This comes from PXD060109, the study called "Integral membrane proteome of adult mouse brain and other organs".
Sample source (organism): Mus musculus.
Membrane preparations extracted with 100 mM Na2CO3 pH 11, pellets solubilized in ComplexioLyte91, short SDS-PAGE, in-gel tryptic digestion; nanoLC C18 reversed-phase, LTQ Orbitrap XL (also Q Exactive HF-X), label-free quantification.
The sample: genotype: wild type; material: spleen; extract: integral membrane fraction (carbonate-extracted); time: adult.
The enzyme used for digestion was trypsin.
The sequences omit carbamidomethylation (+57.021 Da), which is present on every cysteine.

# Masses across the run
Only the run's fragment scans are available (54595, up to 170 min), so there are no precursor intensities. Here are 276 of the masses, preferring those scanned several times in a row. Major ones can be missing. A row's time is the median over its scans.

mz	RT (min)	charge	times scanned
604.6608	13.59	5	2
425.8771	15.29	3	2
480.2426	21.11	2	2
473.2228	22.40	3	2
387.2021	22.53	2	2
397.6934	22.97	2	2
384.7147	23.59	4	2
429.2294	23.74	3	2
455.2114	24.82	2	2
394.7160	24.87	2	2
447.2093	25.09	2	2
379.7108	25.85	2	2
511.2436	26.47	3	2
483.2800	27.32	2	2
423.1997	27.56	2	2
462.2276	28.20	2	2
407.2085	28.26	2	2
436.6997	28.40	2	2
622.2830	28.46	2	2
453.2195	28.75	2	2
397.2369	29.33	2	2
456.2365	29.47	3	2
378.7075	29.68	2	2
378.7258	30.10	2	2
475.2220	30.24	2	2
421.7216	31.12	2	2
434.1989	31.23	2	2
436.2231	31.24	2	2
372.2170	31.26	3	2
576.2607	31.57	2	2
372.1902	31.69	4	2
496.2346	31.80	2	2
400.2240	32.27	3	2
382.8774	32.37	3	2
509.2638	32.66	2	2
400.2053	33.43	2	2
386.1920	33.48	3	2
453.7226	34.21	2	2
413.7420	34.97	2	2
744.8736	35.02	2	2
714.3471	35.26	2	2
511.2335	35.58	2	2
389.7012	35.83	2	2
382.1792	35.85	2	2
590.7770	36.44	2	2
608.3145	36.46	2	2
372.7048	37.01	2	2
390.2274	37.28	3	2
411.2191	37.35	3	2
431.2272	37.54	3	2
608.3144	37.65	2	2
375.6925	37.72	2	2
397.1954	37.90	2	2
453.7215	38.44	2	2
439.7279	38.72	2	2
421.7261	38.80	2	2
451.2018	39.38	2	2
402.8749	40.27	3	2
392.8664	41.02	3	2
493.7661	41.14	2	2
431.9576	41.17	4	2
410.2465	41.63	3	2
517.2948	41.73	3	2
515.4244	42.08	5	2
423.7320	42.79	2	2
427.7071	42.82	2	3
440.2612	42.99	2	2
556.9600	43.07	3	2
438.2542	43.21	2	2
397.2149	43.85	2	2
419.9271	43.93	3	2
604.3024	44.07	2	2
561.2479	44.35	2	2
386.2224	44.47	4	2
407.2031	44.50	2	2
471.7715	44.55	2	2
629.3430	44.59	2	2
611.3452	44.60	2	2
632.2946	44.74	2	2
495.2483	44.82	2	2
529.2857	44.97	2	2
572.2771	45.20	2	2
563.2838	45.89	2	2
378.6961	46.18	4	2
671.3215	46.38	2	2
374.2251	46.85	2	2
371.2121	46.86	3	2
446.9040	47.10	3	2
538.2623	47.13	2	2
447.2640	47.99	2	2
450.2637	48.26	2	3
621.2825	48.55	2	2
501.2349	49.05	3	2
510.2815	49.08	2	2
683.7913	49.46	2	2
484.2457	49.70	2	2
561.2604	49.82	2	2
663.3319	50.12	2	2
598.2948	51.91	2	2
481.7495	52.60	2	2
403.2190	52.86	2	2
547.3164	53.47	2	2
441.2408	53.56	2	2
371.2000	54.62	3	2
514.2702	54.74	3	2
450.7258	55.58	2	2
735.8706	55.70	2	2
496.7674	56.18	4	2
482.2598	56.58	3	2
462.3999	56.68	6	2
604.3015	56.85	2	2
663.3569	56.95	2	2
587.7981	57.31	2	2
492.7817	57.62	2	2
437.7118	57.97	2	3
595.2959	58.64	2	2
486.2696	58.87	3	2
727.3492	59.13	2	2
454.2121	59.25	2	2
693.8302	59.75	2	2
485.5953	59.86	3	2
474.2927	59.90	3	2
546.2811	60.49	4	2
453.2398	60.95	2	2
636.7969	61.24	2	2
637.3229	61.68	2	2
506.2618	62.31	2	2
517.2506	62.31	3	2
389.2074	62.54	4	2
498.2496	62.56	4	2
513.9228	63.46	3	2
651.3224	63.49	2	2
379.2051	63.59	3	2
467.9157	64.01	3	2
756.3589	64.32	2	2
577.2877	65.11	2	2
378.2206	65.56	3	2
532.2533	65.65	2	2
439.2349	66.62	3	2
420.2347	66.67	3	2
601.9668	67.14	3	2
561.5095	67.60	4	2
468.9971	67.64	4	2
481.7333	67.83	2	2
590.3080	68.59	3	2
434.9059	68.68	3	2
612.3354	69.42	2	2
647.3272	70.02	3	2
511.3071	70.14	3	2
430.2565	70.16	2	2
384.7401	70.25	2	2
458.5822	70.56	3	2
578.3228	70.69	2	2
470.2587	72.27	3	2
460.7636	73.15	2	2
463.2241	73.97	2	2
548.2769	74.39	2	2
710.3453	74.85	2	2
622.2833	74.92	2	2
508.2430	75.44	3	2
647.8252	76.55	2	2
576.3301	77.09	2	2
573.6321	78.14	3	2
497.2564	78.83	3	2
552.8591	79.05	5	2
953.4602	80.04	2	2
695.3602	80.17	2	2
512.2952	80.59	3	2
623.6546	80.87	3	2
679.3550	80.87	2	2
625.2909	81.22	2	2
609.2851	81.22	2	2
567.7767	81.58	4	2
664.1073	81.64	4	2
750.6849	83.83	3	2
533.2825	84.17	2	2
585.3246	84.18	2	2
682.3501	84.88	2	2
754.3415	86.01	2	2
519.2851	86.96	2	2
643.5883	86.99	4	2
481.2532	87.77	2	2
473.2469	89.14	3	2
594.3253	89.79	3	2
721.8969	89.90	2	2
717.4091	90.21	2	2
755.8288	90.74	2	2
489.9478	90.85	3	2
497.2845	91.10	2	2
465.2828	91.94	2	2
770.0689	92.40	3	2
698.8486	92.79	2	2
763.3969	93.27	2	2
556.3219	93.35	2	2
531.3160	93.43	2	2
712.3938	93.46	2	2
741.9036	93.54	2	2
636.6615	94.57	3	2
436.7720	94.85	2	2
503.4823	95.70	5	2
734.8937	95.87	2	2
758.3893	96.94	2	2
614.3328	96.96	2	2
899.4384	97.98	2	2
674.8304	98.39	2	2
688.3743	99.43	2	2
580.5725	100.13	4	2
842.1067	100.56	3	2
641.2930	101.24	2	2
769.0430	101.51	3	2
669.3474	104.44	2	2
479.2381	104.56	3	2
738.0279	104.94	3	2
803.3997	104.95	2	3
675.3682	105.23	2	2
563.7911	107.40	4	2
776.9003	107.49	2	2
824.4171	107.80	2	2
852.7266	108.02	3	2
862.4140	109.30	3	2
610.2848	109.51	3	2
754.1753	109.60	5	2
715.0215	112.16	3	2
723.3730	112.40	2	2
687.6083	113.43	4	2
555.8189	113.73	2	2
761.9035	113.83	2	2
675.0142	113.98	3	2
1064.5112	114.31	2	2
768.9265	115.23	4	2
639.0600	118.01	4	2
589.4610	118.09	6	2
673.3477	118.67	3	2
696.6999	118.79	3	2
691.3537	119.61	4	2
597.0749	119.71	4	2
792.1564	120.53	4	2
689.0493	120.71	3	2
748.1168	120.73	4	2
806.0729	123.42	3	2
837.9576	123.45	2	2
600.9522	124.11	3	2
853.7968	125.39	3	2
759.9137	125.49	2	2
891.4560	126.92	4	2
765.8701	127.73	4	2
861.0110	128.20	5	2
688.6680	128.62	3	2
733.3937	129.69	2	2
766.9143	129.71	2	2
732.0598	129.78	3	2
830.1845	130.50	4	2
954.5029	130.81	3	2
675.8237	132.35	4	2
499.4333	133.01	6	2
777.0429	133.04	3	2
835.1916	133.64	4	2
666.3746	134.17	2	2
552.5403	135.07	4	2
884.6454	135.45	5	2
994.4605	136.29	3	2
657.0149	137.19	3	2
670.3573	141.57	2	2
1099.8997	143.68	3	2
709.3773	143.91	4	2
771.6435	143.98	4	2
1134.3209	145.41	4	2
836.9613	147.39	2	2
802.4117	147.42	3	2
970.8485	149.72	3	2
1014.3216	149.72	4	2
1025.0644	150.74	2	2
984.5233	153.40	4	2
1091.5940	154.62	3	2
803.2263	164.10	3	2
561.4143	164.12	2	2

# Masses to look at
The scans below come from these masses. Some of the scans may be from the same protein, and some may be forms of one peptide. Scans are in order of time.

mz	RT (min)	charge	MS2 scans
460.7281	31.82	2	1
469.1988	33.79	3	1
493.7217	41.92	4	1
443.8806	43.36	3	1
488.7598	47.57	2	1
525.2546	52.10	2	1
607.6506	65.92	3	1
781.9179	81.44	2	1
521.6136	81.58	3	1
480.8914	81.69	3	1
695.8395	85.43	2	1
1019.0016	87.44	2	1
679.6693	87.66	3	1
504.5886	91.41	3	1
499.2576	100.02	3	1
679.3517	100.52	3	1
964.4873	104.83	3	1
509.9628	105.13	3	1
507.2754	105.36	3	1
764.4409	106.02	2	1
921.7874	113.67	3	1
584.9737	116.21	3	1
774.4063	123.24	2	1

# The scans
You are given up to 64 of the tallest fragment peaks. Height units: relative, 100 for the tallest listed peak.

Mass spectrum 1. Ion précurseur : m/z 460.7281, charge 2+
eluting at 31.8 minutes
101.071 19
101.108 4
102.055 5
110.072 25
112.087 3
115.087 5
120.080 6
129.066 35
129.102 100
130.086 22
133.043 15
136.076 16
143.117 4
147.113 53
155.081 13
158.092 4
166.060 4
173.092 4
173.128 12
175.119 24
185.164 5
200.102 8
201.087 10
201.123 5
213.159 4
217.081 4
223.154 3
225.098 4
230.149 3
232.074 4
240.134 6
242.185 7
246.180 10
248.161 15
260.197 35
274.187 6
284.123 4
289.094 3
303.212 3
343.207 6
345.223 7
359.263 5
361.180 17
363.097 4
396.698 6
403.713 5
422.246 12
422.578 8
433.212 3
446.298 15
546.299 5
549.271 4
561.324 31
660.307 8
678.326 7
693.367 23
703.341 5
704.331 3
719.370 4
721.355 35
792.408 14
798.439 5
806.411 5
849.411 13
Top hit: AGACN[+0.9840]SVIK
Conf.: 0.99
Lower-ranked matches: none
Peaks accounted for: y(1) +K 147.113 | y(2) +I 260.197 | y(3) +V 359.263 | y(4) +S 446.298 | y(5) +N[+0.9840] 561.324 | y(6) +C 721.355 | y(6)++ 361.180 | y(7)++ +A 396.698 | y(8) +G 849.411 | b(2) +AG 129.066 | b(3) +A 200.102 | y(1)-H2O 129.102 | y(1)-NH3 130.086 | y(2)-H2O 242.185 | y(6)-H2O 703.341 | y(6)-NH3 704.331 | a(2) 101.071 | internal GAC 289.094 | internal CN[+0.9840]S 363.097 | imm K 101.108 | imm C(cam) 133.043

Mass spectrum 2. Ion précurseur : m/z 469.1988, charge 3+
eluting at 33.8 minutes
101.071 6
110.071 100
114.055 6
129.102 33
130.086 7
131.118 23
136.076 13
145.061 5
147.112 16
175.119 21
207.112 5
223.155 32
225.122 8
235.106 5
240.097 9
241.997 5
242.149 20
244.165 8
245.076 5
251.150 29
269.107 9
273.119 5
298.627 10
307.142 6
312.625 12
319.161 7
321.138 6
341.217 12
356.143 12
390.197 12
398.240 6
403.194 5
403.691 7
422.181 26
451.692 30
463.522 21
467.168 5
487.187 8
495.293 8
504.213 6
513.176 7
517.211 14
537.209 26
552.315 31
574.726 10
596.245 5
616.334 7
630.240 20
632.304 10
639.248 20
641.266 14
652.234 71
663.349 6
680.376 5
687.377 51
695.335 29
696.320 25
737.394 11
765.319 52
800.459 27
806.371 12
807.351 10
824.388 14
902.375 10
Top hit: KEDMHLDDCSR
Conf.: 0.99
Lower-ranked matches: none
Peaks accounted for: y(1) +R 175.119 | y(3) +CS 422.181 | y(4) +D 537.209 | y(4)++ 269.107 | y(5) +D 652.234 | y(6) +L 765.319 | y(7) +H 902.375 | y(7)++ 451.692 | y(8)++ +M 517.211 | y(9)++ +D 574.726 | y(10)++ +E 639.248 | b(4) 504.213 | b(5) +H 641.266 | b(5)++ 321.138 | y(10)-H2O++ 630.240 | b(3)-NH3 356.143 | b(4)-NH3 487.187 | b(5)-NH3++ 312.625 | precursor-NH3+++ 463.522 | internal HL-CO 223.155 | internal ED 245.076 | internal HL 251.150 | internal EDMH 513.176 | imm H 110.071

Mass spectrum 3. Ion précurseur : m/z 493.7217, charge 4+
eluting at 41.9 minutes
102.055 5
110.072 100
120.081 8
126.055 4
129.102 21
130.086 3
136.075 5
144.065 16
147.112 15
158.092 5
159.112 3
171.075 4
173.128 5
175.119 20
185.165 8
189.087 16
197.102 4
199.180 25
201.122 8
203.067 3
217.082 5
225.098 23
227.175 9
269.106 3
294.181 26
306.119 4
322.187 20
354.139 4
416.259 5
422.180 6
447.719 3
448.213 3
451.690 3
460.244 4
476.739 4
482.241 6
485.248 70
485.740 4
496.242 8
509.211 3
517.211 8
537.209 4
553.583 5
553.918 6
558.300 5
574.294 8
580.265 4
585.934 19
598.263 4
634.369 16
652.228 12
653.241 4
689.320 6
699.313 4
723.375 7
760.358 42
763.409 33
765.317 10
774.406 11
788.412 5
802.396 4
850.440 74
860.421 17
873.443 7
Compared with scan 2, the neutral mass is about 566.28 Da heavier. Shared peaks include scan 2's y(1), y(3), y(4), y(4)++, y(5), y(6), y(7)++ and y(8)++.
Top hit: DTPPRKEDMHLDDCSR
Conf.: 0.99
Lower-ranked matches: none
Peaks accounted for: y(1) +R 175.119 | y(3) +CS 422.180 | y(4) +D 537.209 | y(4)++ 269.106 | y(5) +D 652.228 | y(6) +L 765.317 | y(7)++ +H 451.690 | y(8)++ +M 517.211 | y(13)+++ 553.583 | y(14)+++ +P 585.934 | b(2) +DT 217.082 | y(1)-NH3 158.092 | a(2) 189.087 | internal PPRKED 723.375 | imm E 102.055 | imm H 110.072 | y(13)+++ M+1 553.918
Probable co-eluting peptide: HSEAFLQR (2+), giving b(2) 225.098 | b(3) 354.139 | y(3) 416.259 | y(5) 634.369 | y(6) 763.409 | y(7) 850.440

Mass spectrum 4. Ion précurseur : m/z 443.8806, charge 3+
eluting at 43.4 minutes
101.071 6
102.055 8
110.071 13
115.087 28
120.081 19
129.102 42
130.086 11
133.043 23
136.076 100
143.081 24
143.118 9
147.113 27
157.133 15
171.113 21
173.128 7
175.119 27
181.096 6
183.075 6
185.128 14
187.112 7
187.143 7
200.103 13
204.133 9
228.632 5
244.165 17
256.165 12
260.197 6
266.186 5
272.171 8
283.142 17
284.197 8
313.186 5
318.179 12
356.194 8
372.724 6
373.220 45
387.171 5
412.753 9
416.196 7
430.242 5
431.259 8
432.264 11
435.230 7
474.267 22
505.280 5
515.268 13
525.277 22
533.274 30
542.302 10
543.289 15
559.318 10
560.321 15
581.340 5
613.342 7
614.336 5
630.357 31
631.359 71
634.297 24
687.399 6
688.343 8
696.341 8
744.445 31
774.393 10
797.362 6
Top hit: KSMSVYCTPTR
Conf.: 0.99
Lower-ranked matches: none
Peaks accounted for: y(1) +R 175.119 | y(3) +PT 373.220 | y(3)++ 187.112 | y(4) +T 474.267 | y(5) +C 634.297 | y(6) +Y 797.362 | b(5) 533.274 | b(6) +Y 696.341 | y(3)-NH3 356.194 | y(4)-H2O++ 228.632 | b(4)-H2O 416.196 | b(5)-H2O 515.268 | a(5) 505.280 | imm C(cam) 133.043 | imm Y 136.076
Probable co-eluting peptide: AAIAQLNGK (2+), giving b(2) 143.081 | y(1) 147.113 | y(2) 204.133 | b(3) 256.165 | y(3) 318.179 | y(4) 431.259 | y(5) 559.318 | y(6) 630.357

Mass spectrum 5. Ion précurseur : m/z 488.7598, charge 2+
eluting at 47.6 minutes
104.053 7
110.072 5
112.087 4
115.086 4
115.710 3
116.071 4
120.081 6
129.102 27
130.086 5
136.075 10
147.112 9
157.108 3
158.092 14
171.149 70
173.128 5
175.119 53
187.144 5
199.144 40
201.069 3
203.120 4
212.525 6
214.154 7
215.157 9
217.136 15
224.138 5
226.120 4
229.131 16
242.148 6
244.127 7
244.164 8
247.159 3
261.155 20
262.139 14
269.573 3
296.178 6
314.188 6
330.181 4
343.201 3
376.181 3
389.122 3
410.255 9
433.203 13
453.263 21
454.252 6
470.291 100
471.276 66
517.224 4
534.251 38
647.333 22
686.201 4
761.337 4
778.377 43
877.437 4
Top hit: VVMITGDNK
Conf.: 0.99
Lower-ranked matches: none
Peaks accounted for: y(1) +K 147.112 | y(2) +N 261.155 | y(3) +D 376.181 | y(4) +G 433.203 | y(5) +T 534.251 | y(6) +I 647.333 | y(7) +M 778.377 | y(8) +V 877.437 | b(2) +VV 199.144 | b(3) +M 330.181 | y(1)-H2O 129.102 | y(1)-NH3 130.086 | y(2)-NH3 244.127 | y(5)-NH3 517.224 | a(2) 171.149 | imm M 104.053

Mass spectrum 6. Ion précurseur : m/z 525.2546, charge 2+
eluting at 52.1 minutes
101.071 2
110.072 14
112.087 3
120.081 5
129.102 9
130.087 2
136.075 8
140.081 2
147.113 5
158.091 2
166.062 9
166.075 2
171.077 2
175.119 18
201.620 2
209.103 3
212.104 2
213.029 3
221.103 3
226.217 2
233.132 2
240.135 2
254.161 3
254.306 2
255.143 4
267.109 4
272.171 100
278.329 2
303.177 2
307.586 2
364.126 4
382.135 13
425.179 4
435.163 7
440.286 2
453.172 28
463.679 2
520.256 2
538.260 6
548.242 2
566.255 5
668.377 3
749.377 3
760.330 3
Top hit: [+27.9949]-HTDAIPDPR
Conf.: 0.90
Lower-ranked matches: none
Peaks accounted for: y(1) +R 175.119 | y(2) +P 272.171 | y(6) 668.377 | b(1) +[+27.9949]-H 166.062 | b(2) +T 267.109 | b(3) +D 382.135 | b(4) +A 453.172 | b(5) +I 566.255 | y(1)-NH3 158.091 | y(2)-H2O 254.161 | y(2)-NH3 255.143 | b(3)-H2O 364.126 | b(4)-H2O 435.163 | b(5)-H2O 548.242 | b(7)-H2O 760.330 | a(4) 425.179 | a(5) 538.260 | imm H 110.072 | imm R-NH3 112.087

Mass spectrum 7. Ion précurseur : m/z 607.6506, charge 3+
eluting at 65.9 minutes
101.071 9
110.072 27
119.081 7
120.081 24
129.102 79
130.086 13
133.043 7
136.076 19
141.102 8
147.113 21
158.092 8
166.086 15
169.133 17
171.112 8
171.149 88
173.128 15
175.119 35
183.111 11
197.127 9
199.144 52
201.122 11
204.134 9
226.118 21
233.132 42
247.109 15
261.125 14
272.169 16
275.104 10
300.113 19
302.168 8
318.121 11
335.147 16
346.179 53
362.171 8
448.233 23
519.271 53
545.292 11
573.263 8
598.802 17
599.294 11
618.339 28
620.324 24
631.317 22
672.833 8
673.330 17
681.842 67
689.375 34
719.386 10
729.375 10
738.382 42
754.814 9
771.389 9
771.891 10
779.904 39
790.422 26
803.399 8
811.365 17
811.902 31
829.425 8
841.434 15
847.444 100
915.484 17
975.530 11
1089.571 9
Top hit: VVM[+15.9949]ITGDNKGTAVAICR
Conf.: 0.99
Lower-ranked matches: none
Peaks accounted for: y(1) +R 175.119 | y(2) +C 335.147 | y(3) +I 448.233 | y(4) +A 519.271 | y(5) +V 618.339 | y(6) +A 689.375 | y(7) +T 790.422 | y(8) +G 847.444 | y(9) +K 975.530 | y(10)++ +N 545.292 | y(12)++ +GD 631.317 | y(13)++ +T 681.842 | y(14)++ +I 738.382 | y(15)++ +M[+15.9949] 811.902 | b(2) +VV 199.144 | b(3) +M[+15.9949] 346.179 | y(1)-NH3 158.092 | y(2)-NH3 318.121 | y(8)-H2O 829.425 | y(13)-H2O++ 672.833 | y(13)-NH3++ 673.330 | y(14)-H2O++ 729.375 | y(15)-CH4SO++ 779.904 | a(2) 171.149 | internal AV 171.112 | internal M[+15.9949]I-CO 233.132 | internal VM[+15.9949] 247.109 | internal M[+15.9949]I 261.125 | internal M[+15.9949]IT 362.171 | imm C(cam) 133.043

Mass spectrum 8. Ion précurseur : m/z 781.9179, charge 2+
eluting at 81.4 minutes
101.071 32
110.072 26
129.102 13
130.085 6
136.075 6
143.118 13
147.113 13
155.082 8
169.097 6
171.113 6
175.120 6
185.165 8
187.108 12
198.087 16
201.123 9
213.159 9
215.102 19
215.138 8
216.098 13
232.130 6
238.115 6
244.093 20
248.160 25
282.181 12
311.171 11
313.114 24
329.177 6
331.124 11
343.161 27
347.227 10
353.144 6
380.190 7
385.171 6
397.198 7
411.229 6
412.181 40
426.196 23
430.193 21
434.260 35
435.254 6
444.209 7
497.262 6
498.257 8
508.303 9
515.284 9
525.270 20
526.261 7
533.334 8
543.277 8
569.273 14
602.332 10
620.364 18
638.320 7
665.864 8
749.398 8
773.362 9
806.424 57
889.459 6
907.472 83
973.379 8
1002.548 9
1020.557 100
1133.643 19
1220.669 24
Top hit: VDQSILTGESVSVTK
Conf.: 0.99
Lower-ranked matches: none
Peaks accounted for: y(1) +K 147.113 | y(2) +T 248.160 | y(3) +V 347.227 | y(4) +S 434.260 | y(5) +V 533.334 | y(6) +S 620.364 | y(7) +E 749.398 | y(8) +G 806.424 | y(9) +T 907.472 | y(10) +L 1020.557 | y(11) +I 1133.643 | y(12) +S 1220.669 | b(2) +VD 215.102 | b(3) +Q 343.161 | b(4) +S 430.193 | b(5) +I 543.277 | y(1)-H2O 129.102 | y(1)-NH3 130.085 | y(9)-H2O 889.459 | y(10)-H2O 1002.548 | y(12)-NH3++ 602.332 | y(13)-H2O++ 665.864 | b(4)-H2O 412.181 | b(5)-H2O 525.270 | a(2) 187.108 | a(5) 515.284 | internal QS-H2O 198.087 | internal SI 201.123 | internal LT 215.138 | internal QS 216.098 | internal DQ 244.093 | internal DQS-H2O 313.114 | internal DQS 331.124 | internal DQSI 444.209 | imm Q 101.071

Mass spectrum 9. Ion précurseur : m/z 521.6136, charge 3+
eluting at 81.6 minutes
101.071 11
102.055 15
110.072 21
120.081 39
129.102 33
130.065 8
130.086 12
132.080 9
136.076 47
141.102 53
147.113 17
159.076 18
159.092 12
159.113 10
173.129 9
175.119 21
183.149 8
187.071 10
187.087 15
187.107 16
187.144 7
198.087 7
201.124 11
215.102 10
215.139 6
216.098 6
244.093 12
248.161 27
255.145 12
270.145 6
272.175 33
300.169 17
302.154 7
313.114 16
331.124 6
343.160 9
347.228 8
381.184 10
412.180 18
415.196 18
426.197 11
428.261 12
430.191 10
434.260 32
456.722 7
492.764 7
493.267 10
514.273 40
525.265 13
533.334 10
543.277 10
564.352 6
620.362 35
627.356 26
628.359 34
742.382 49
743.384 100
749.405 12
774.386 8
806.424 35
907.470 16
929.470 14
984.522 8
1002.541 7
Same neutral mass as scan 8, at another charge and at about the same time. Recurring here: that scan's y(2), y(3), y(4), y(5), y(6), y(7), y(8) and y(9).
Top hit: VDQSILTGESVSVTK
Conf.: 0.99
Lower-ranked matches: none
Peaks accounted for: y(1) +K 147.113 | y(2) +T 248.161 | y(3) +V 347.228 | y(4) +S 434.260 | y(5) +V 533.334 | y(6) +S 620.362 | y(7) +E 749.405 | y(8) +G 806.424 | y(9) +T 907.470 | b(2) +VD 215.102 | b(3) +Q 343.160 | b(4) +S 430.191 | b(5) +I 543.277 | y(1)-H2O 129.102 | y(1)-NH3 130.086 | y(10)-H2O 1002.541 | b(4)-H2O 412.180 | b(5)-H2O 525.265 | a(2) 187.107 | internal DQS-H2O 313.114 | internal DQS 331.124 | imm Q 101.071 | imm E 102.055
Probable co-eluting peptide: LWDIGGQPR (2+), giving y(1) 175.119 | b(2) 300.169 | b(3) 415.196 | y(5) 514.273 | y(6) 627.356 | y(7) 742.382

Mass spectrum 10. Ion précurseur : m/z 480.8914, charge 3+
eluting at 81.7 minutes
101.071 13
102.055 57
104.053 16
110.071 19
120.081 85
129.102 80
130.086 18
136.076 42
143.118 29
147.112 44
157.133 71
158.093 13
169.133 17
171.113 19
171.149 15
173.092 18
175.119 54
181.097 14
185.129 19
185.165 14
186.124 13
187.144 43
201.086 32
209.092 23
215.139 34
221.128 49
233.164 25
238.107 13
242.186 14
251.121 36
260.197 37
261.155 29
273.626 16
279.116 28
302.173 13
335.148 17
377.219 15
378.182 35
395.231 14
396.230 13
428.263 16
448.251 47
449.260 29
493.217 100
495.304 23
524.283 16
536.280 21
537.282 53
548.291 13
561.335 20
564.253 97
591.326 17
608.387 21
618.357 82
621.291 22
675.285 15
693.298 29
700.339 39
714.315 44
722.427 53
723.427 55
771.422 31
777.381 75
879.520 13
Top hit: MFVVAEAEAGTCR
Conf.: 0.99
Lower-ranked matches: none
Peaks accounted for: y(1) +R 175.119 | y(2) +C 335.148 | y(4) +GT 493.217 | y(5) +A 564.253 | y(6) +E 693.298 | b(2) +MF 279.116 | b(3) +V 378.182 | b(5) +VA 548.291 | y(1)-NH3 158.093 | y(4)-H2O++ 238.107 | y(5)-H2O++ 273.626 | y(6)-H2O 675.285 | a(2) 251.121 | imm E 102.055 | imm M 104.053 | imm F 120.081

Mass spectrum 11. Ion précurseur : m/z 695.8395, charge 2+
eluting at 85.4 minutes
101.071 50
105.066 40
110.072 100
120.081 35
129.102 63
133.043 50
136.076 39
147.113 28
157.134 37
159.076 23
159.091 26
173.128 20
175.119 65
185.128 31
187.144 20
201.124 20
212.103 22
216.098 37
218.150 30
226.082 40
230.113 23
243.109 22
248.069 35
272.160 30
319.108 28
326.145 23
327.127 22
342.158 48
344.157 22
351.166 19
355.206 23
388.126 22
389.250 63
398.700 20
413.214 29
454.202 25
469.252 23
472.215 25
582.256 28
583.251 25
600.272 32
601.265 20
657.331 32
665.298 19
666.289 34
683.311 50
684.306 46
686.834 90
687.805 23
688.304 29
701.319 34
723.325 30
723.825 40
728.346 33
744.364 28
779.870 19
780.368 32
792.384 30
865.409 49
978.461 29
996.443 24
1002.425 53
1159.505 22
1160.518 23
Top hit: [+27.9949]-IRDWGSGSDTLR
Conf.: 0.30
Lower-ranked matches: other (confidence 0.70)
Peaks accounted for: y(1) +R 175.119 | y(3) +TL 389.250 | y(8) 792.384 | y(9) +W 978.461 | b(3) +[+27.9949]-IRD 413.214 | b(9) 1002.425 | b(11)-NH3++ 600.272 | precursor-H2O++ 686.834 | imm W 159.091

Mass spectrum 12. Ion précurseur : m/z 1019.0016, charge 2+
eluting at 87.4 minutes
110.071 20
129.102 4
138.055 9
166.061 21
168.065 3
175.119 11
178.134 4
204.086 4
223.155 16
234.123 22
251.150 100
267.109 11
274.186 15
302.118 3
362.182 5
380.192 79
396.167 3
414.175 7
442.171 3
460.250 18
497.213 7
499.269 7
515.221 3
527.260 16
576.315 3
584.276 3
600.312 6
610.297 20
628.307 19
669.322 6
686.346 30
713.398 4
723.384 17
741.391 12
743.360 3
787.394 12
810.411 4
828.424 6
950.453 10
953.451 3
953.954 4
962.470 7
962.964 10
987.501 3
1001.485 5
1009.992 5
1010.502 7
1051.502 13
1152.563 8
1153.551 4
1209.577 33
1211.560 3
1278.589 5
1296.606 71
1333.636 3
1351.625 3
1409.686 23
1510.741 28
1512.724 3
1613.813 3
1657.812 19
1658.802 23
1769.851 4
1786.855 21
Top hit: LHEFTISGTTYTPEGEVR
Conf.: 0.99
Lower-ranked matches: none
Peaks accounted for: y(1) +R 175.119 | y(2) +V 274.186 | y(4) +GE 460.250 | y(6) +PE 686.346 | y(7) +T 787.394 | y(8) +Y 950.453 | y(9) +T 1051.502 | y(10) +T 1152.563 | y(11) +G 1209.577 | y(12) +S 1296.606 | y(13) +I 1409.686 | y(14) +T 1510.741 | y(15) +F 1657.812 | y(16) +E 1786.855 | b(2) +LH 251.150 | b(3) +E 380.192 | b(4) +F 527.260 | b(5) +T 628.307 | b(6) +I 741.391 | b(7) +S 828.424 | y(6)-NH3 669.322 | y(12)-H2O 1278.589 | y(17)-H2O++ 953.451 | y(17)-NH3++ 953.954 | b(3)-H2O 362.182 | b(5)-H2O 610.297 | b(6)-H2O 723.384 | b(7)-H2O 810.411 | b(12)-H2O 1333.636 | a(2) 223.155 | a(4) 499.269 | a(5) 600.312 | a(6) 713.398 | precursor-H2O++ 1009.992 | internal HE 267.109 | internal HEF-H2O 396.167 | internal HEF 414.175 | internal HEFT 515.221 | imm H 110.071 | precursor-H2O++ M+1 1010.502 | y(15) M+1 1658.802

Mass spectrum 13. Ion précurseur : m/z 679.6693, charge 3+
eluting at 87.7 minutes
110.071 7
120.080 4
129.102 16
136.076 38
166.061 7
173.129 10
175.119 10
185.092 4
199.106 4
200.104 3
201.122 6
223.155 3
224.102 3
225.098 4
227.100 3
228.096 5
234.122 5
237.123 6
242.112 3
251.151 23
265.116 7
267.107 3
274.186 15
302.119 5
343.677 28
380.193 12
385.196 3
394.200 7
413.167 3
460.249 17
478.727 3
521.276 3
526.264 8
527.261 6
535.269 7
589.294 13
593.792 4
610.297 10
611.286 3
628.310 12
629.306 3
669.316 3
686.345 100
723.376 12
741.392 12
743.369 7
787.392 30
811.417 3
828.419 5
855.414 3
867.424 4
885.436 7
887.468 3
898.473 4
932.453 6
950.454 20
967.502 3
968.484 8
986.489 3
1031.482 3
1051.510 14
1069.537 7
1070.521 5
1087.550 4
The same neutral mass as scan 12, in a different charge state and at about the same time. Recurring here: scan 12's b(7), y(1), y(2), y(4), y(6), y(7), y(8) and y(9).
Top hit: LHEFTISGTTYTPEGEVR
Conf.: 0.99
Lower-ranked matches: none
Peaks accounted for: y(1) +R 175.119 | y(2) +V 274.186 | y(4) +GE 460.249 | y(5) +E 589.294 | y(6) +P 686.345 | y(6)++ 343.677 | y(7) +T 787.392 | y(7)++ 394.200 | y(8) +Y 950.454 | y(9) +T 1051.510 | y(9)++ 526.264 | b(2) +LH 251.151 | b(3) +E 380.193 | b(4) +F 527.261 | b(5) +T 628.310 | b(6) +I 741.392 | b(7) +S 828.419 | b(8) +G 885.436 | b(9) +T 986.489 | b(10) +T 1087.550 | y(6)-NH3 669.316 | y(7)-H2O++ 385.196 | y(8)-H2O 932.453 | b(5)-H2O 610.297 | b(6)-H2O 723.376 | b(8)-H2O 867.424 | b(9)-H2O 968.484 | b(10)-H2O 1069.537 | b(10)-H2O++ 535.269 | a(2) 223.155 | internal IS-CO 173.129 | internal TP 199.106 | internal IS 201.122 | internal TY-CO 237.123 | internal TY 265.116 | internal HE 267.107 | internal PEGE 413.167 | imm H 110.071 | imm F 120.080 | imm Y 136.076

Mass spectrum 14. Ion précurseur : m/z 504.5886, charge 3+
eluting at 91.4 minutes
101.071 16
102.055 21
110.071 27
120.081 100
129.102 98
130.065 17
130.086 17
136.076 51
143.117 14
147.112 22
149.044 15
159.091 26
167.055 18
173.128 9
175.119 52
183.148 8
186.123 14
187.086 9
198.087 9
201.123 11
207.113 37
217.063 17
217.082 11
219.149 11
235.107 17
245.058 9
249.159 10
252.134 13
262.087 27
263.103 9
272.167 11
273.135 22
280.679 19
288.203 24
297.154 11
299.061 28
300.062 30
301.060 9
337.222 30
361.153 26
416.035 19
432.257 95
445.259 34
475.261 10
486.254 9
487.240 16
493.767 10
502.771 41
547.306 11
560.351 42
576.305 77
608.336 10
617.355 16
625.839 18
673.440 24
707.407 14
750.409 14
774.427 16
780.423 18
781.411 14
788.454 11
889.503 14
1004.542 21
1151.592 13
Top hit: M[+15.9949]NVFDTDLKGLSR
Conf.: 0.99
Lower-ranked matches: none
Peaks accounted for: y(1) +R 175.119 | y(4) +GLS 432.257 | y(5) +K 560.351 | y(5)++ 280.679 | y(6) +L 673.440 | y(6)++ 337.222 | y(7) +D 788.454 | y(8) +T 889.503 | y(8)++ 445.259 | y(9) +D 1004.542 | y(9)++ 502.771 | y(10) +F 1151.592 | y(10)++ 576.305 | y(11)++ +V 625.839 | b(2) +M[+15.9949]N 262.087 | b(3) +V 361.153 | y(5)-NH3++ 272.167 | y(9)-H2O++ 493.767 | b(2)-CH4SO 198.087 | b(2)-NH3 245.058 | b(3)-CH4SO 297.154 | internal LS-CO 173.128 | internal KG 186.123 | internal LS 201.123 | internal DT 217.082 | internal FD-CO 235.107 | internal FD 263.103 | imm F 120.081

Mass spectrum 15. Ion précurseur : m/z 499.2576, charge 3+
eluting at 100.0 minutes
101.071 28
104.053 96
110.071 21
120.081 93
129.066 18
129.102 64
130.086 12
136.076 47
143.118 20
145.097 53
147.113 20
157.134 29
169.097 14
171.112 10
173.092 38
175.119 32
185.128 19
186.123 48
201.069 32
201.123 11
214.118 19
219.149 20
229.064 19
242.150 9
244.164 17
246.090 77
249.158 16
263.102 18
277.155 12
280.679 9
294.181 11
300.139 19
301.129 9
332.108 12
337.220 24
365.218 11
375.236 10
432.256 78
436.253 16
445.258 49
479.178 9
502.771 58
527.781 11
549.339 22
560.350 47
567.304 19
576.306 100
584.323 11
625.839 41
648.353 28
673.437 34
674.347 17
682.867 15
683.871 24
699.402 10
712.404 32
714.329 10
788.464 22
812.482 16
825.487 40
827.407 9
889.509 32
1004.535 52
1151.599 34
Compared with scan 14, this peptide measures about 15.99 Da lighter. Recurring here: scan 14's y(7), y(8), y(8)++, y(9), y(9)++, y(10), y(10)++ and y(11)++. Shifted by that mass: scan 14's b(2) to 246.090.
Top hit: MNVFDTDLKGLSR
Conf.: 0.99
Lower-ranked matches: none
Peaks accounted for: y(1) +R 175.119 | y(3) +LS 375.236 | y(4) +G 432.256 | y(5) +K 560.350 | y(5)++ 280.679 | y(6) +L 673.437 | y(6)++ 337.220 | y(7) +D 788.464 | y(8) +T 889.509 | y(8)++ 445.258 | y(9) +D 1004.535 | y(9)++ 502.771 | y(10) +F 1151.599 | y(10)++ 576.306 | y(11)++ +V 625.839 | y(12)++ +N 682.867 | b(2) +MN 246.090 | y(8)-H2O++ 436.253 | y(10)-H2O++ 567.304 | y(12)-NH3++ 674.347 | b(2)-NH3 229.064 | internal GL-CO 143.118 | internal GL 171.112 | internal KG 186.123 | internal LS 201.123 | internal NV 214.118 | internal FD 263.102 | internal DTD 332.108 | internal FDTD 479.178 | imm M 104.053 | imm F 120.081

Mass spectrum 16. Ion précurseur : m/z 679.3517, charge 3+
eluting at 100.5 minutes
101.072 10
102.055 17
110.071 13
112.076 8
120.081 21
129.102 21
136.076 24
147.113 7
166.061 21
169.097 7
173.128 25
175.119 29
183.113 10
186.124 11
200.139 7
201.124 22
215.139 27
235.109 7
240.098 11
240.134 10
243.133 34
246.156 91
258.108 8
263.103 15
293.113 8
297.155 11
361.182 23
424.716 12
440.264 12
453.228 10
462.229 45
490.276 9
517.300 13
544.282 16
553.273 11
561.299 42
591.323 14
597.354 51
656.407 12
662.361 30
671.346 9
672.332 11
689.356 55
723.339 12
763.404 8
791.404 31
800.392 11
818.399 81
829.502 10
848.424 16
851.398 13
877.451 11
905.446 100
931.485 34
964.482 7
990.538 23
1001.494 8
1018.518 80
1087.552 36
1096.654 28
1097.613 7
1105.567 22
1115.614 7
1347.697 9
Top hit: RFSVTAEGGLSLEQVTDAR
Conf.: 0.99
Lower-ranked matches: none
Peaks accounted for: y(1) +R 175.119 | y(2) +A 246.156 | y(3) +D 361.182 | y(4) +T 462.229 | y(5) +V 561.299 | y(6) +Q 689.356 | y(7) +E 818.399 | y(8) +L 931.485 | b(4) 490.276 | b(5) +T 591.323 | b(6) +A 662.361 | b(7) +E 791.404 | b(8) +G 848.424 | b(8)++ 424.716 | b(9) +G 905.446 | b(9)++ 453.228 | b(11) +LS 1105.567 | b(13) +LE 1347.697 | y(6)-H2O 671.346 | y(6)-NH3 672.332 | y(7)-H2O 800.392 | b(10)-NH3 1001.494 | b(11)-H2O 1087.552 | a(7) 763.404 | a(9) 877.451 | precursor++ 1018.518 | internal VT-CO 173.128 | internal VT-H2O 183.113 | internal VT 201.124 | internal LE-CO 215.139 | internal FS 235.109 | internal EQ-H2O 240.098 | internal LE 243.133 | internal EQ 258.108 | imm Q 101.072 | imm E 102.055 | imm F 120.081

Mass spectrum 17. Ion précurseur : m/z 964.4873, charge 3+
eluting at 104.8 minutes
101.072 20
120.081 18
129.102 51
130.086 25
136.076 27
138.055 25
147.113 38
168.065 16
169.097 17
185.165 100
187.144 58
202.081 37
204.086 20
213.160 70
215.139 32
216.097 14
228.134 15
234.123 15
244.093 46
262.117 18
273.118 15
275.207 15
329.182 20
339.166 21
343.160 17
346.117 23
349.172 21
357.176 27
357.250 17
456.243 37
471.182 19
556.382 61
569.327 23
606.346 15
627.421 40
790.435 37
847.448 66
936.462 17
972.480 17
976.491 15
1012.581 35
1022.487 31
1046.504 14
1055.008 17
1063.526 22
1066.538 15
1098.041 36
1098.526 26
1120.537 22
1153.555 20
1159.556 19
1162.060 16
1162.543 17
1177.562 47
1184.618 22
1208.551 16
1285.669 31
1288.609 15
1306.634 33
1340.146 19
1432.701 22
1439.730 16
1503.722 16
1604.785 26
Top hit: IVENLQSFNEITAM[+15.9949]TGDGVNDAPALKK
Conf.: 0.99
Lower-ranked matches: none
Peaks accounted for: y(1) +K 147.113 | y(2) +K 275.207 | y(5) +PAL 556.382 | y(6) +A 627.421 | y(10) 1012.581 | y(12) +GD 1184.618 | y(13) +T 1285.669 | y(14) +M[+15.9949] 1432.701 | y(15) +A 1503.722 | y(16) +T 1604.785 | y(21)++ 1098.041 | y(22)++ +Q 1162.060 | y(25)++ +ENL 1340.146 | b(2) +IV 213.160 | b(4) +EN 456.243 | b(5) +L 569.327 | y(1)-H2O 129.102 | y(1)-NH3 130.086 | y(19)-NH3++ 972.480 | y(22)-NH3++ 1153.555 | a(2) 185.165 | internal LQS 329.182 | internal ENL-H2O 339.166 | internal VEN 343.160 | internal ENL 357.176 | imm Q 101.072 | imm F 120.081

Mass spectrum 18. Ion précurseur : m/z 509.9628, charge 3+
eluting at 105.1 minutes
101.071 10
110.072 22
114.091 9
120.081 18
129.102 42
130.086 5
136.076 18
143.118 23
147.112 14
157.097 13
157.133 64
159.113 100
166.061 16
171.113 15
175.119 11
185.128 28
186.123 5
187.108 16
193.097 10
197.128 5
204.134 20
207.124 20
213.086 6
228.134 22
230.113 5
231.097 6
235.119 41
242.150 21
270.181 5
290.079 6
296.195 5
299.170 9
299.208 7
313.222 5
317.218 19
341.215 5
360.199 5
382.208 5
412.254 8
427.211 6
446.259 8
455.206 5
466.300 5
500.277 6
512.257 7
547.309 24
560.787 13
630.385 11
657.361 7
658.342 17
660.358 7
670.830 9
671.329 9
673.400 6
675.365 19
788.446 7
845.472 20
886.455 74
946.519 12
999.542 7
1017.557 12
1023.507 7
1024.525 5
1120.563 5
Top hit: ALGVAVATGLQTELGK
Conf.: 0.99
Lower-ranked matches: none
Peaks accounted for: y(1) +K 147.112 | y(2) +G 204.134 | y(3) +L 317.218 | y(3)++ 159.113 | y(4) +E 446.259 | y(5) +T 547.309 | y(6) +Q 675.365 | y(7) +L 788.446 | y(8) +G 845.472 | y(9) +T 946.519 | y(10) +A 1017.557 | b(2) +AL 185.128 | b(3) +G 242.150 | b(4) +V 341.215 | b(5) +A 412.254 | y(1)-H2O 129.102 | y(1)-NH3 130.086 | y(2)-H2O 186.123 | y(2)-NH3 187.108 | y(3)-H2O 299.208 | y(6)-H2O 657.361 | y(6)-NH3 658.342 | y(10)-H2O 999.542 | y(10)-H2O++ 500.277 | a(2) 157.133 | a(4) 313.222 | internal LG-CO 143.118 | internal GV 157.097 | internal LG 171.113 | internal TE-H2O 213.086 | internal GVA 228.134 | internal QT 230.113 | internal TE 231.097 | internal LGV 270.181 | internal GLQ 299.170 | imm Q 101.071
Probable co-eluting peptide: SVGYPHPEWIWR (3+), giving y(1) 175.119 | y(4) 660.358 | y(6) 886.455 | y(7) 1023.507 | y(8) 1120.563

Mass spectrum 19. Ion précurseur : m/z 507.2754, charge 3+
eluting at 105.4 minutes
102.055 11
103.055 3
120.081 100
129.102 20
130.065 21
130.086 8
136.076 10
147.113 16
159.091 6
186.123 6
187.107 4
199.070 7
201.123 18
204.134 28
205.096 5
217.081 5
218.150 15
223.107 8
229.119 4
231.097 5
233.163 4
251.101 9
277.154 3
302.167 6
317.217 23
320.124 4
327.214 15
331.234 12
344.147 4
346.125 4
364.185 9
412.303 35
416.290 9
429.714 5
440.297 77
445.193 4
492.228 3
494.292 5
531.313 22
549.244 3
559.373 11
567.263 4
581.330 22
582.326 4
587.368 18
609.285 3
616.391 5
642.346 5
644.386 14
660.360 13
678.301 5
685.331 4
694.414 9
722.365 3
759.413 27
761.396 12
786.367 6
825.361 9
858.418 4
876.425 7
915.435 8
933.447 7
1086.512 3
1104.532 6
Top hit: RLGIFGDTEDVLGK
Conf.: 0.99
Lower-ranked matches: none
Peaks accounted for: y(1) +K 147.113 | y(2) +G 204.134 | y(3) +L 317.217 | y(4) +V 416.290 | y(5) +D 531.313 | y(6) +E 660.360 | y(7) +T 761.396 | y(8) +D 876.425 | y(9) +G 933.447 | b(3) +RLG 327.214 | b(4) +I 440.297 | b(5) +F 587.368 | b(6) +G 644.386 | b(7) +D 759.413 | b(10) +TED 1104.532 | y(1)-H2O 129.102 | y(1)-NH3 130.086 | y(2)-H2O 186.123 | y(2)-NH3 187.107 | y(6)-H2O 642.346 | y(8)-H2O 858.418 | y(8)-H2O++ 429.714 | y(9)-H2O 915.435 | b(10)-H2O 1086.512 | a(4) 412.303 | a(5) 559.373 | a(6) 616.391 | internal DT-H2O 199.070 | internal FG 205.096 | internal DT 217.081 | internal TE 231.097 | internal FGD 320.124 | internal EDV 344.147 | internal DTE 346.125 | internal TEDV 445.193 | imm E 102.055 | imm F 120.081
Probable co-eluting peptide: KFM[+15.9949]WSEISYLAK (3+), giving y(2) 218.150 | y(3) 331.234 | y(5) 581.330 | b(4) 609.285 | y(6) 694.414 | b(6) 825.361

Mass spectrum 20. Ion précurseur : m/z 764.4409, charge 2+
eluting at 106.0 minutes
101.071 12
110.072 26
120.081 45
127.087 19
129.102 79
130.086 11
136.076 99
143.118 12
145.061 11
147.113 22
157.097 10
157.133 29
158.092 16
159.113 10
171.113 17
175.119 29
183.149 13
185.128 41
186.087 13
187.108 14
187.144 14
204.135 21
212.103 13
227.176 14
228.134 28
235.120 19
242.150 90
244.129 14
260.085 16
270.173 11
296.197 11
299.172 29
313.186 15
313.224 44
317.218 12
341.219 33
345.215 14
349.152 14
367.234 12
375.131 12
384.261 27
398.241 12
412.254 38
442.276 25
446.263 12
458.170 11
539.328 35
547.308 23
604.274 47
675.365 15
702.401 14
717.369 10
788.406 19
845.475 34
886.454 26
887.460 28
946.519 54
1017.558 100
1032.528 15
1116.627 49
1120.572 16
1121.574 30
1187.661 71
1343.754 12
Same neutral mass as scan 18, at another charge. The peaks in common include that scan's y(2), y(3), y(4), y(5), y(6), y(8), y(9) and y(10).
Top hit: ALGVAVATGLQTELGK
Conf.: 0.99
Lower-ranked matches: none
Peaks accounted for: y(1) +K 147.113 | y(2) +G 204.135 | y(3) +L 317.218 | y(4) +E 446.263 | y(5) +T 547.308 | y(6) +Q 675.365 | y(8) +GL 845.475 | y(9) +T 946.519 | y(10) +A 1017.558 | y(11) +V 1116.627 | y(12) +A 1187.661 | y(14) +GV 1343.754 | b(2) +AL 185.128 | b(3) +G 242.150 | b(4) +V 341.219 | b(5) +A 412.254 | y(1)-H2O 129.102 | y(1)-NH3 130.086 | y(2)-NH3 187.108 | a(2) 157.133 | a(4) 313.224 | a(5) 384.261 | internal LG-CO 143.118 | internal GV 157.097 | internal LG 171.113 | internal GVA 228.134 | internal GLQ 299.172 | imm Q 101.071

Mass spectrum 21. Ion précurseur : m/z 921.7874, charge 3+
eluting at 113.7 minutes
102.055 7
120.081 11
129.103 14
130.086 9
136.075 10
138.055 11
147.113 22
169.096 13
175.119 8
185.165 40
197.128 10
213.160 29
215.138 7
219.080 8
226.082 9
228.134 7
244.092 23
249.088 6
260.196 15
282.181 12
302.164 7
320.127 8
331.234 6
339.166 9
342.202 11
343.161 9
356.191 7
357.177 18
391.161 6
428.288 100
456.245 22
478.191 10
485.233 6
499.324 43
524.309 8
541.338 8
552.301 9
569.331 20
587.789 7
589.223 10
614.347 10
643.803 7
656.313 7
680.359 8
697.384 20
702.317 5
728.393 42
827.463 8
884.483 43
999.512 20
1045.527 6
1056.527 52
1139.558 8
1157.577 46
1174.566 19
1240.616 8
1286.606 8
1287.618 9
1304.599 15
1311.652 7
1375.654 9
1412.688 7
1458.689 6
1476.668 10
Relative to scan 17, this peptide measures about 128.10 Da lighter. The peaks in common include that scan's b(2), b(4), b(5) and y(1). Moved by the same mass: that scan's y(5) to 428.288 (y(4) here), y(6) to 499.324 (y(5) here), y(10) to 884.483 (y(9) here), y(12) to 1056.527 (y(11) here), y(13) to 1157.577 (y(12) here).
Top hit: IVENLQSFNEITAM[+15.9949]TGDGVNDAPALK
Conf.: 0.99
Lower-ranked matches: none
Peaks accounted for: y(1) +K 147.113 | y(2) +L 260.196 | y(3) +A 331.234 | y(4) +P 428.288 | y(5) +A 499.324 | y(6) +D 614.347 | y(7) +N 728.393 | y(8) +V 827.463 | y(9) +G 884.483 | y(10) +D 999.512 | y(11) +G 1056.527 | y(12) +T 1157.577 | y(13) +M[+15.9949] 1304.599 | y(14) +A 1375.654 | b(2) +IV 213.160 | b(3) +E 342.202 | b(4) +N 456.245 | b(5) +L 569.331 | b(6) +Q 697.384 | b(9) +SFN 1045.527 | b(10) +E 1174.566 | y(1)-H2O 129.103 | y(1)-NH3 130.086 | y(7)-NH3++ 356.191 | y(12)-H2O 1139.558 | y(13)-CH4SO 1240.616 | y(13)-H2O 1286.606 | y(13)-H2O++ 643.803 | y(14)-CH4SO 1311.652 | y(15)-H2O 1458.689 | b(5)-NH3 552.301 | b(6)-NH3 680.359 | a(2) 185.165 | a(5) 541.338 | internal AP 169.096 | internal IT-H2O 197.128 | internal IT 215.138 | internal AM[+15.9949] 219.080 | internal EN-H2O 226.082 | internal NL 228.134 | internal EN 244.092 | internal M[+15.9949]T 249.088 | internal PAL 282.181 | internal TAM[+15.9949] 320.127 | internal ENL-H2O 339.166 | internal VEN 343.161 | internal ENL 357.177 | internal FNE 391.161 | internal SFNE 478.191 | internal ENLQ 485.233 | imm E 102.055 | imm F 120.081 | y(13)-H2O M+1 1287.618

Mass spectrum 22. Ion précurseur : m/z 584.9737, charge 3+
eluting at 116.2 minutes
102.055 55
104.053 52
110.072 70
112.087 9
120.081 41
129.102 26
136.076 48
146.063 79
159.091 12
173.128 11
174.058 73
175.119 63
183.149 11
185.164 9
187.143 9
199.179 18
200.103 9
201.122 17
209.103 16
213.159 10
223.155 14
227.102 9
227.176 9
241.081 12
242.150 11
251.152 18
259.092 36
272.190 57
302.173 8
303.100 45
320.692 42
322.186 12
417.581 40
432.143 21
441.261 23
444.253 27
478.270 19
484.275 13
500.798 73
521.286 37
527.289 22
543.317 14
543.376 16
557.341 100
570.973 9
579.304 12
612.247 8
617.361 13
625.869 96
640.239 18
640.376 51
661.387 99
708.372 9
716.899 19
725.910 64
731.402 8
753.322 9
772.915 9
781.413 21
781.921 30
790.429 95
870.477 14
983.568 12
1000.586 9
Top hit: [+42.0106]-MEEAHLLSAADVLRR
Conf.: 0.99
Lower-ranked matches: none
Peaks accounted for: y(1) +R 175.119 | y(4) +VLR 543.376 | y(4)++ 272.190 | y(8)++ 444.253 | y(9) +L 1000.586 | y(9)++ 500.798 | y(10)++ +L 557.341 | y(11)++ +H 625.869 | y(12)++ +A 661.387 | y(12)+++ 441.261 | y(13)++ +E 725.910 | y(13)+++ 484.275 | y(14)++ +E 790.429 | y(14)+++ 527.289 | b(1) +[+42.0106]-M 174.058 | b(2) +E 303.100 | b(3) +E 432.143 | b(5) +AH 640.239 | b(6) +L 753.322 | y(8)-NH3 870.477 | y(9)-NH3 983.568 | y(11)-NH3++ 617.361 | y(13)-H2O++ 716.899 | y(14)-NH3++ 781.921 | a(1) 146.063 | a(5) 612.247 | internal LS-CO 173.128 | internal VL-CO 185.164 | internal LL-CO 199.179 | internal LS 201.122 | internal AH 209.103 | internal VL 213.159 | internal HL-CO 223.155 | internal LL 227.176 | internal EE-H2O 241.081 | internal HL 251.152 | internal EE 259.092 | internal AHL 322.186 | imm E 102.055 | imm M 104.053 | imm H 110.072 | imm R-NH3 112.087

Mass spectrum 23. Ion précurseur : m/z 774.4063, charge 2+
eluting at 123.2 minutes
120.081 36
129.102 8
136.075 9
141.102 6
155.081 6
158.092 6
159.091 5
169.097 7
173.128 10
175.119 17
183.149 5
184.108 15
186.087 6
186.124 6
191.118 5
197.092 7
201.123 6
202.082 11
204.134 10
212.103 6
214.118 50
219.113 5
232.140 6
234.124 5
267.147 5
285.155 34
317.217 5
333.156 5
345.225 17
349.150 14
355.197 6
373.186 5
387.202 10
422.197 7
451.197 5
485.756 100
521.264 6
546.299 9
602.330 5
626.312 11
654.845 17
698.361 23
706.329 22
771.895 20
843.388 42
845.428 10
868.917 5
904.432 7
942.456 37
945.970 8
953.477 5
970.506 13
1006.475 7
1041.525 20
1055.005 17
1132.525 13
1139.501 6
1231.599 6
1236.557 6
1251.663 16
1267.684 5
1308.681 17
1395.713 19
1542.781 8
Top hit: [+27.9949]-RLGIFGDTEDVLGK
Conf.: 0.15
Lower-ranked matches: RLGIFGDT[+27.9949]EDVLGK (confidence 0.15); other (confidence 0.70)
Fragments explained for the first candidate: y(2) +GK 204.134 | y(3) +L 317.217 | b(10) 1132.525 | b(11) +V 1231.599 | y(1)-H2O 129.102 | y(2)-H2O 186.124 | imm F 120.081

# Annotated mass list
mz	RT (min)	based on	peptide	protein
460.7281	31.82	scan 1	AGACN[+0.9840]SVIK	Atp2a3
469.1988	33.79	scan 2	KEDMHLDDCSR	Atp2a3
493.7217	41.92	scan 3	DTPPRKEDMHLDDCSR	Atp2a3
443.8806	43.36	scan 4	KSMSVYCTPTR	Atp2a3
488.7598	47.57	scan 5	VVMITGDNK	Atp2a3
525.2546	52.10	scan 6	[+27.9949]-HTDAIPDPR	Atp2a3
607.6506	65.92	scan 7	VVM[+15.9949]ITGDNKGTAVAICR	Atp2a3
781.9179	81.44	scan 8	VDQSILTGESVSVTK	Atp2a3
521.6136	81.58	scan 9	VDQSILTGESVSVTK	Atp2a3
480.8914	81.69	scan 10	MFVVAEAEAGTCR	Atp2a3
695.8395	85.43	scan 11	[+27.9949]-IRDWGSGSDTLR (only a guess)	Atp2a3, if the peptide is right
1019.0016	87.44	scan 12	LHEFTISGTTYTPEGEVR	Atp2a3
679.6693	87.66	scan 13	LHEFTISGTTYTPEGEVR	Atp2a3
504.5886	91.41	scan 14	M[+15.9949]NVFDTDLKGLSR	Atp2a3
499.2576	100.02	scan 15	MNVFDTDLKGLSR	Atp2a3
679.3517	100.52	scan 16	RFSVTAEGGLSLEQVTDAR	Atp2a3
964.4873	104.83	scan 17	IVENLQSFNEITAM[+15.9949]TGDGVNDAPALKK	Atp2a3
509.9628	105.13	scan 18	ALGVAVATGLQTELGK	Atp2a3
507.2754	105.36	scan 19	RLGIFGDTEDVLGK	Atp2a3
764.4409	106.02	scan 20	ALGVAVATGLQTELGK	Atp2a3
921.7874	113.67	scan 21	IVENLQSFNEITAM[+15.9949]TGDGVNDAPALK	Atp2a3
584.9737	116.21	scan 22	[+42.0106]-MEEAHLLSAADVLRR	Atp2a3
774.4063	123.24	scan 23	[+27.9949]-RLGIFGDTEDVLGK (only a guess)	Atp2a3, if the peptide is right

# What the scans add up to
- Scans 1, 2, 3, 4, 5, 6, 7, 8, 9, 10, 12, 13, 14, 15, 16, 17, 18, 19, 20, 21 and 22: 17 peptides of Sarcoplasmic/endoplasmic reticulum calcium ATPase 3 (Atp2a3, Q64518). These scans cover residues 1-33, 175-198, 219-234, 366-396, 452-464, 468-476, 492-502, 568-583, 621-651 and 687-713 of its 999 residues. Scans 11 and 23 may belong here too.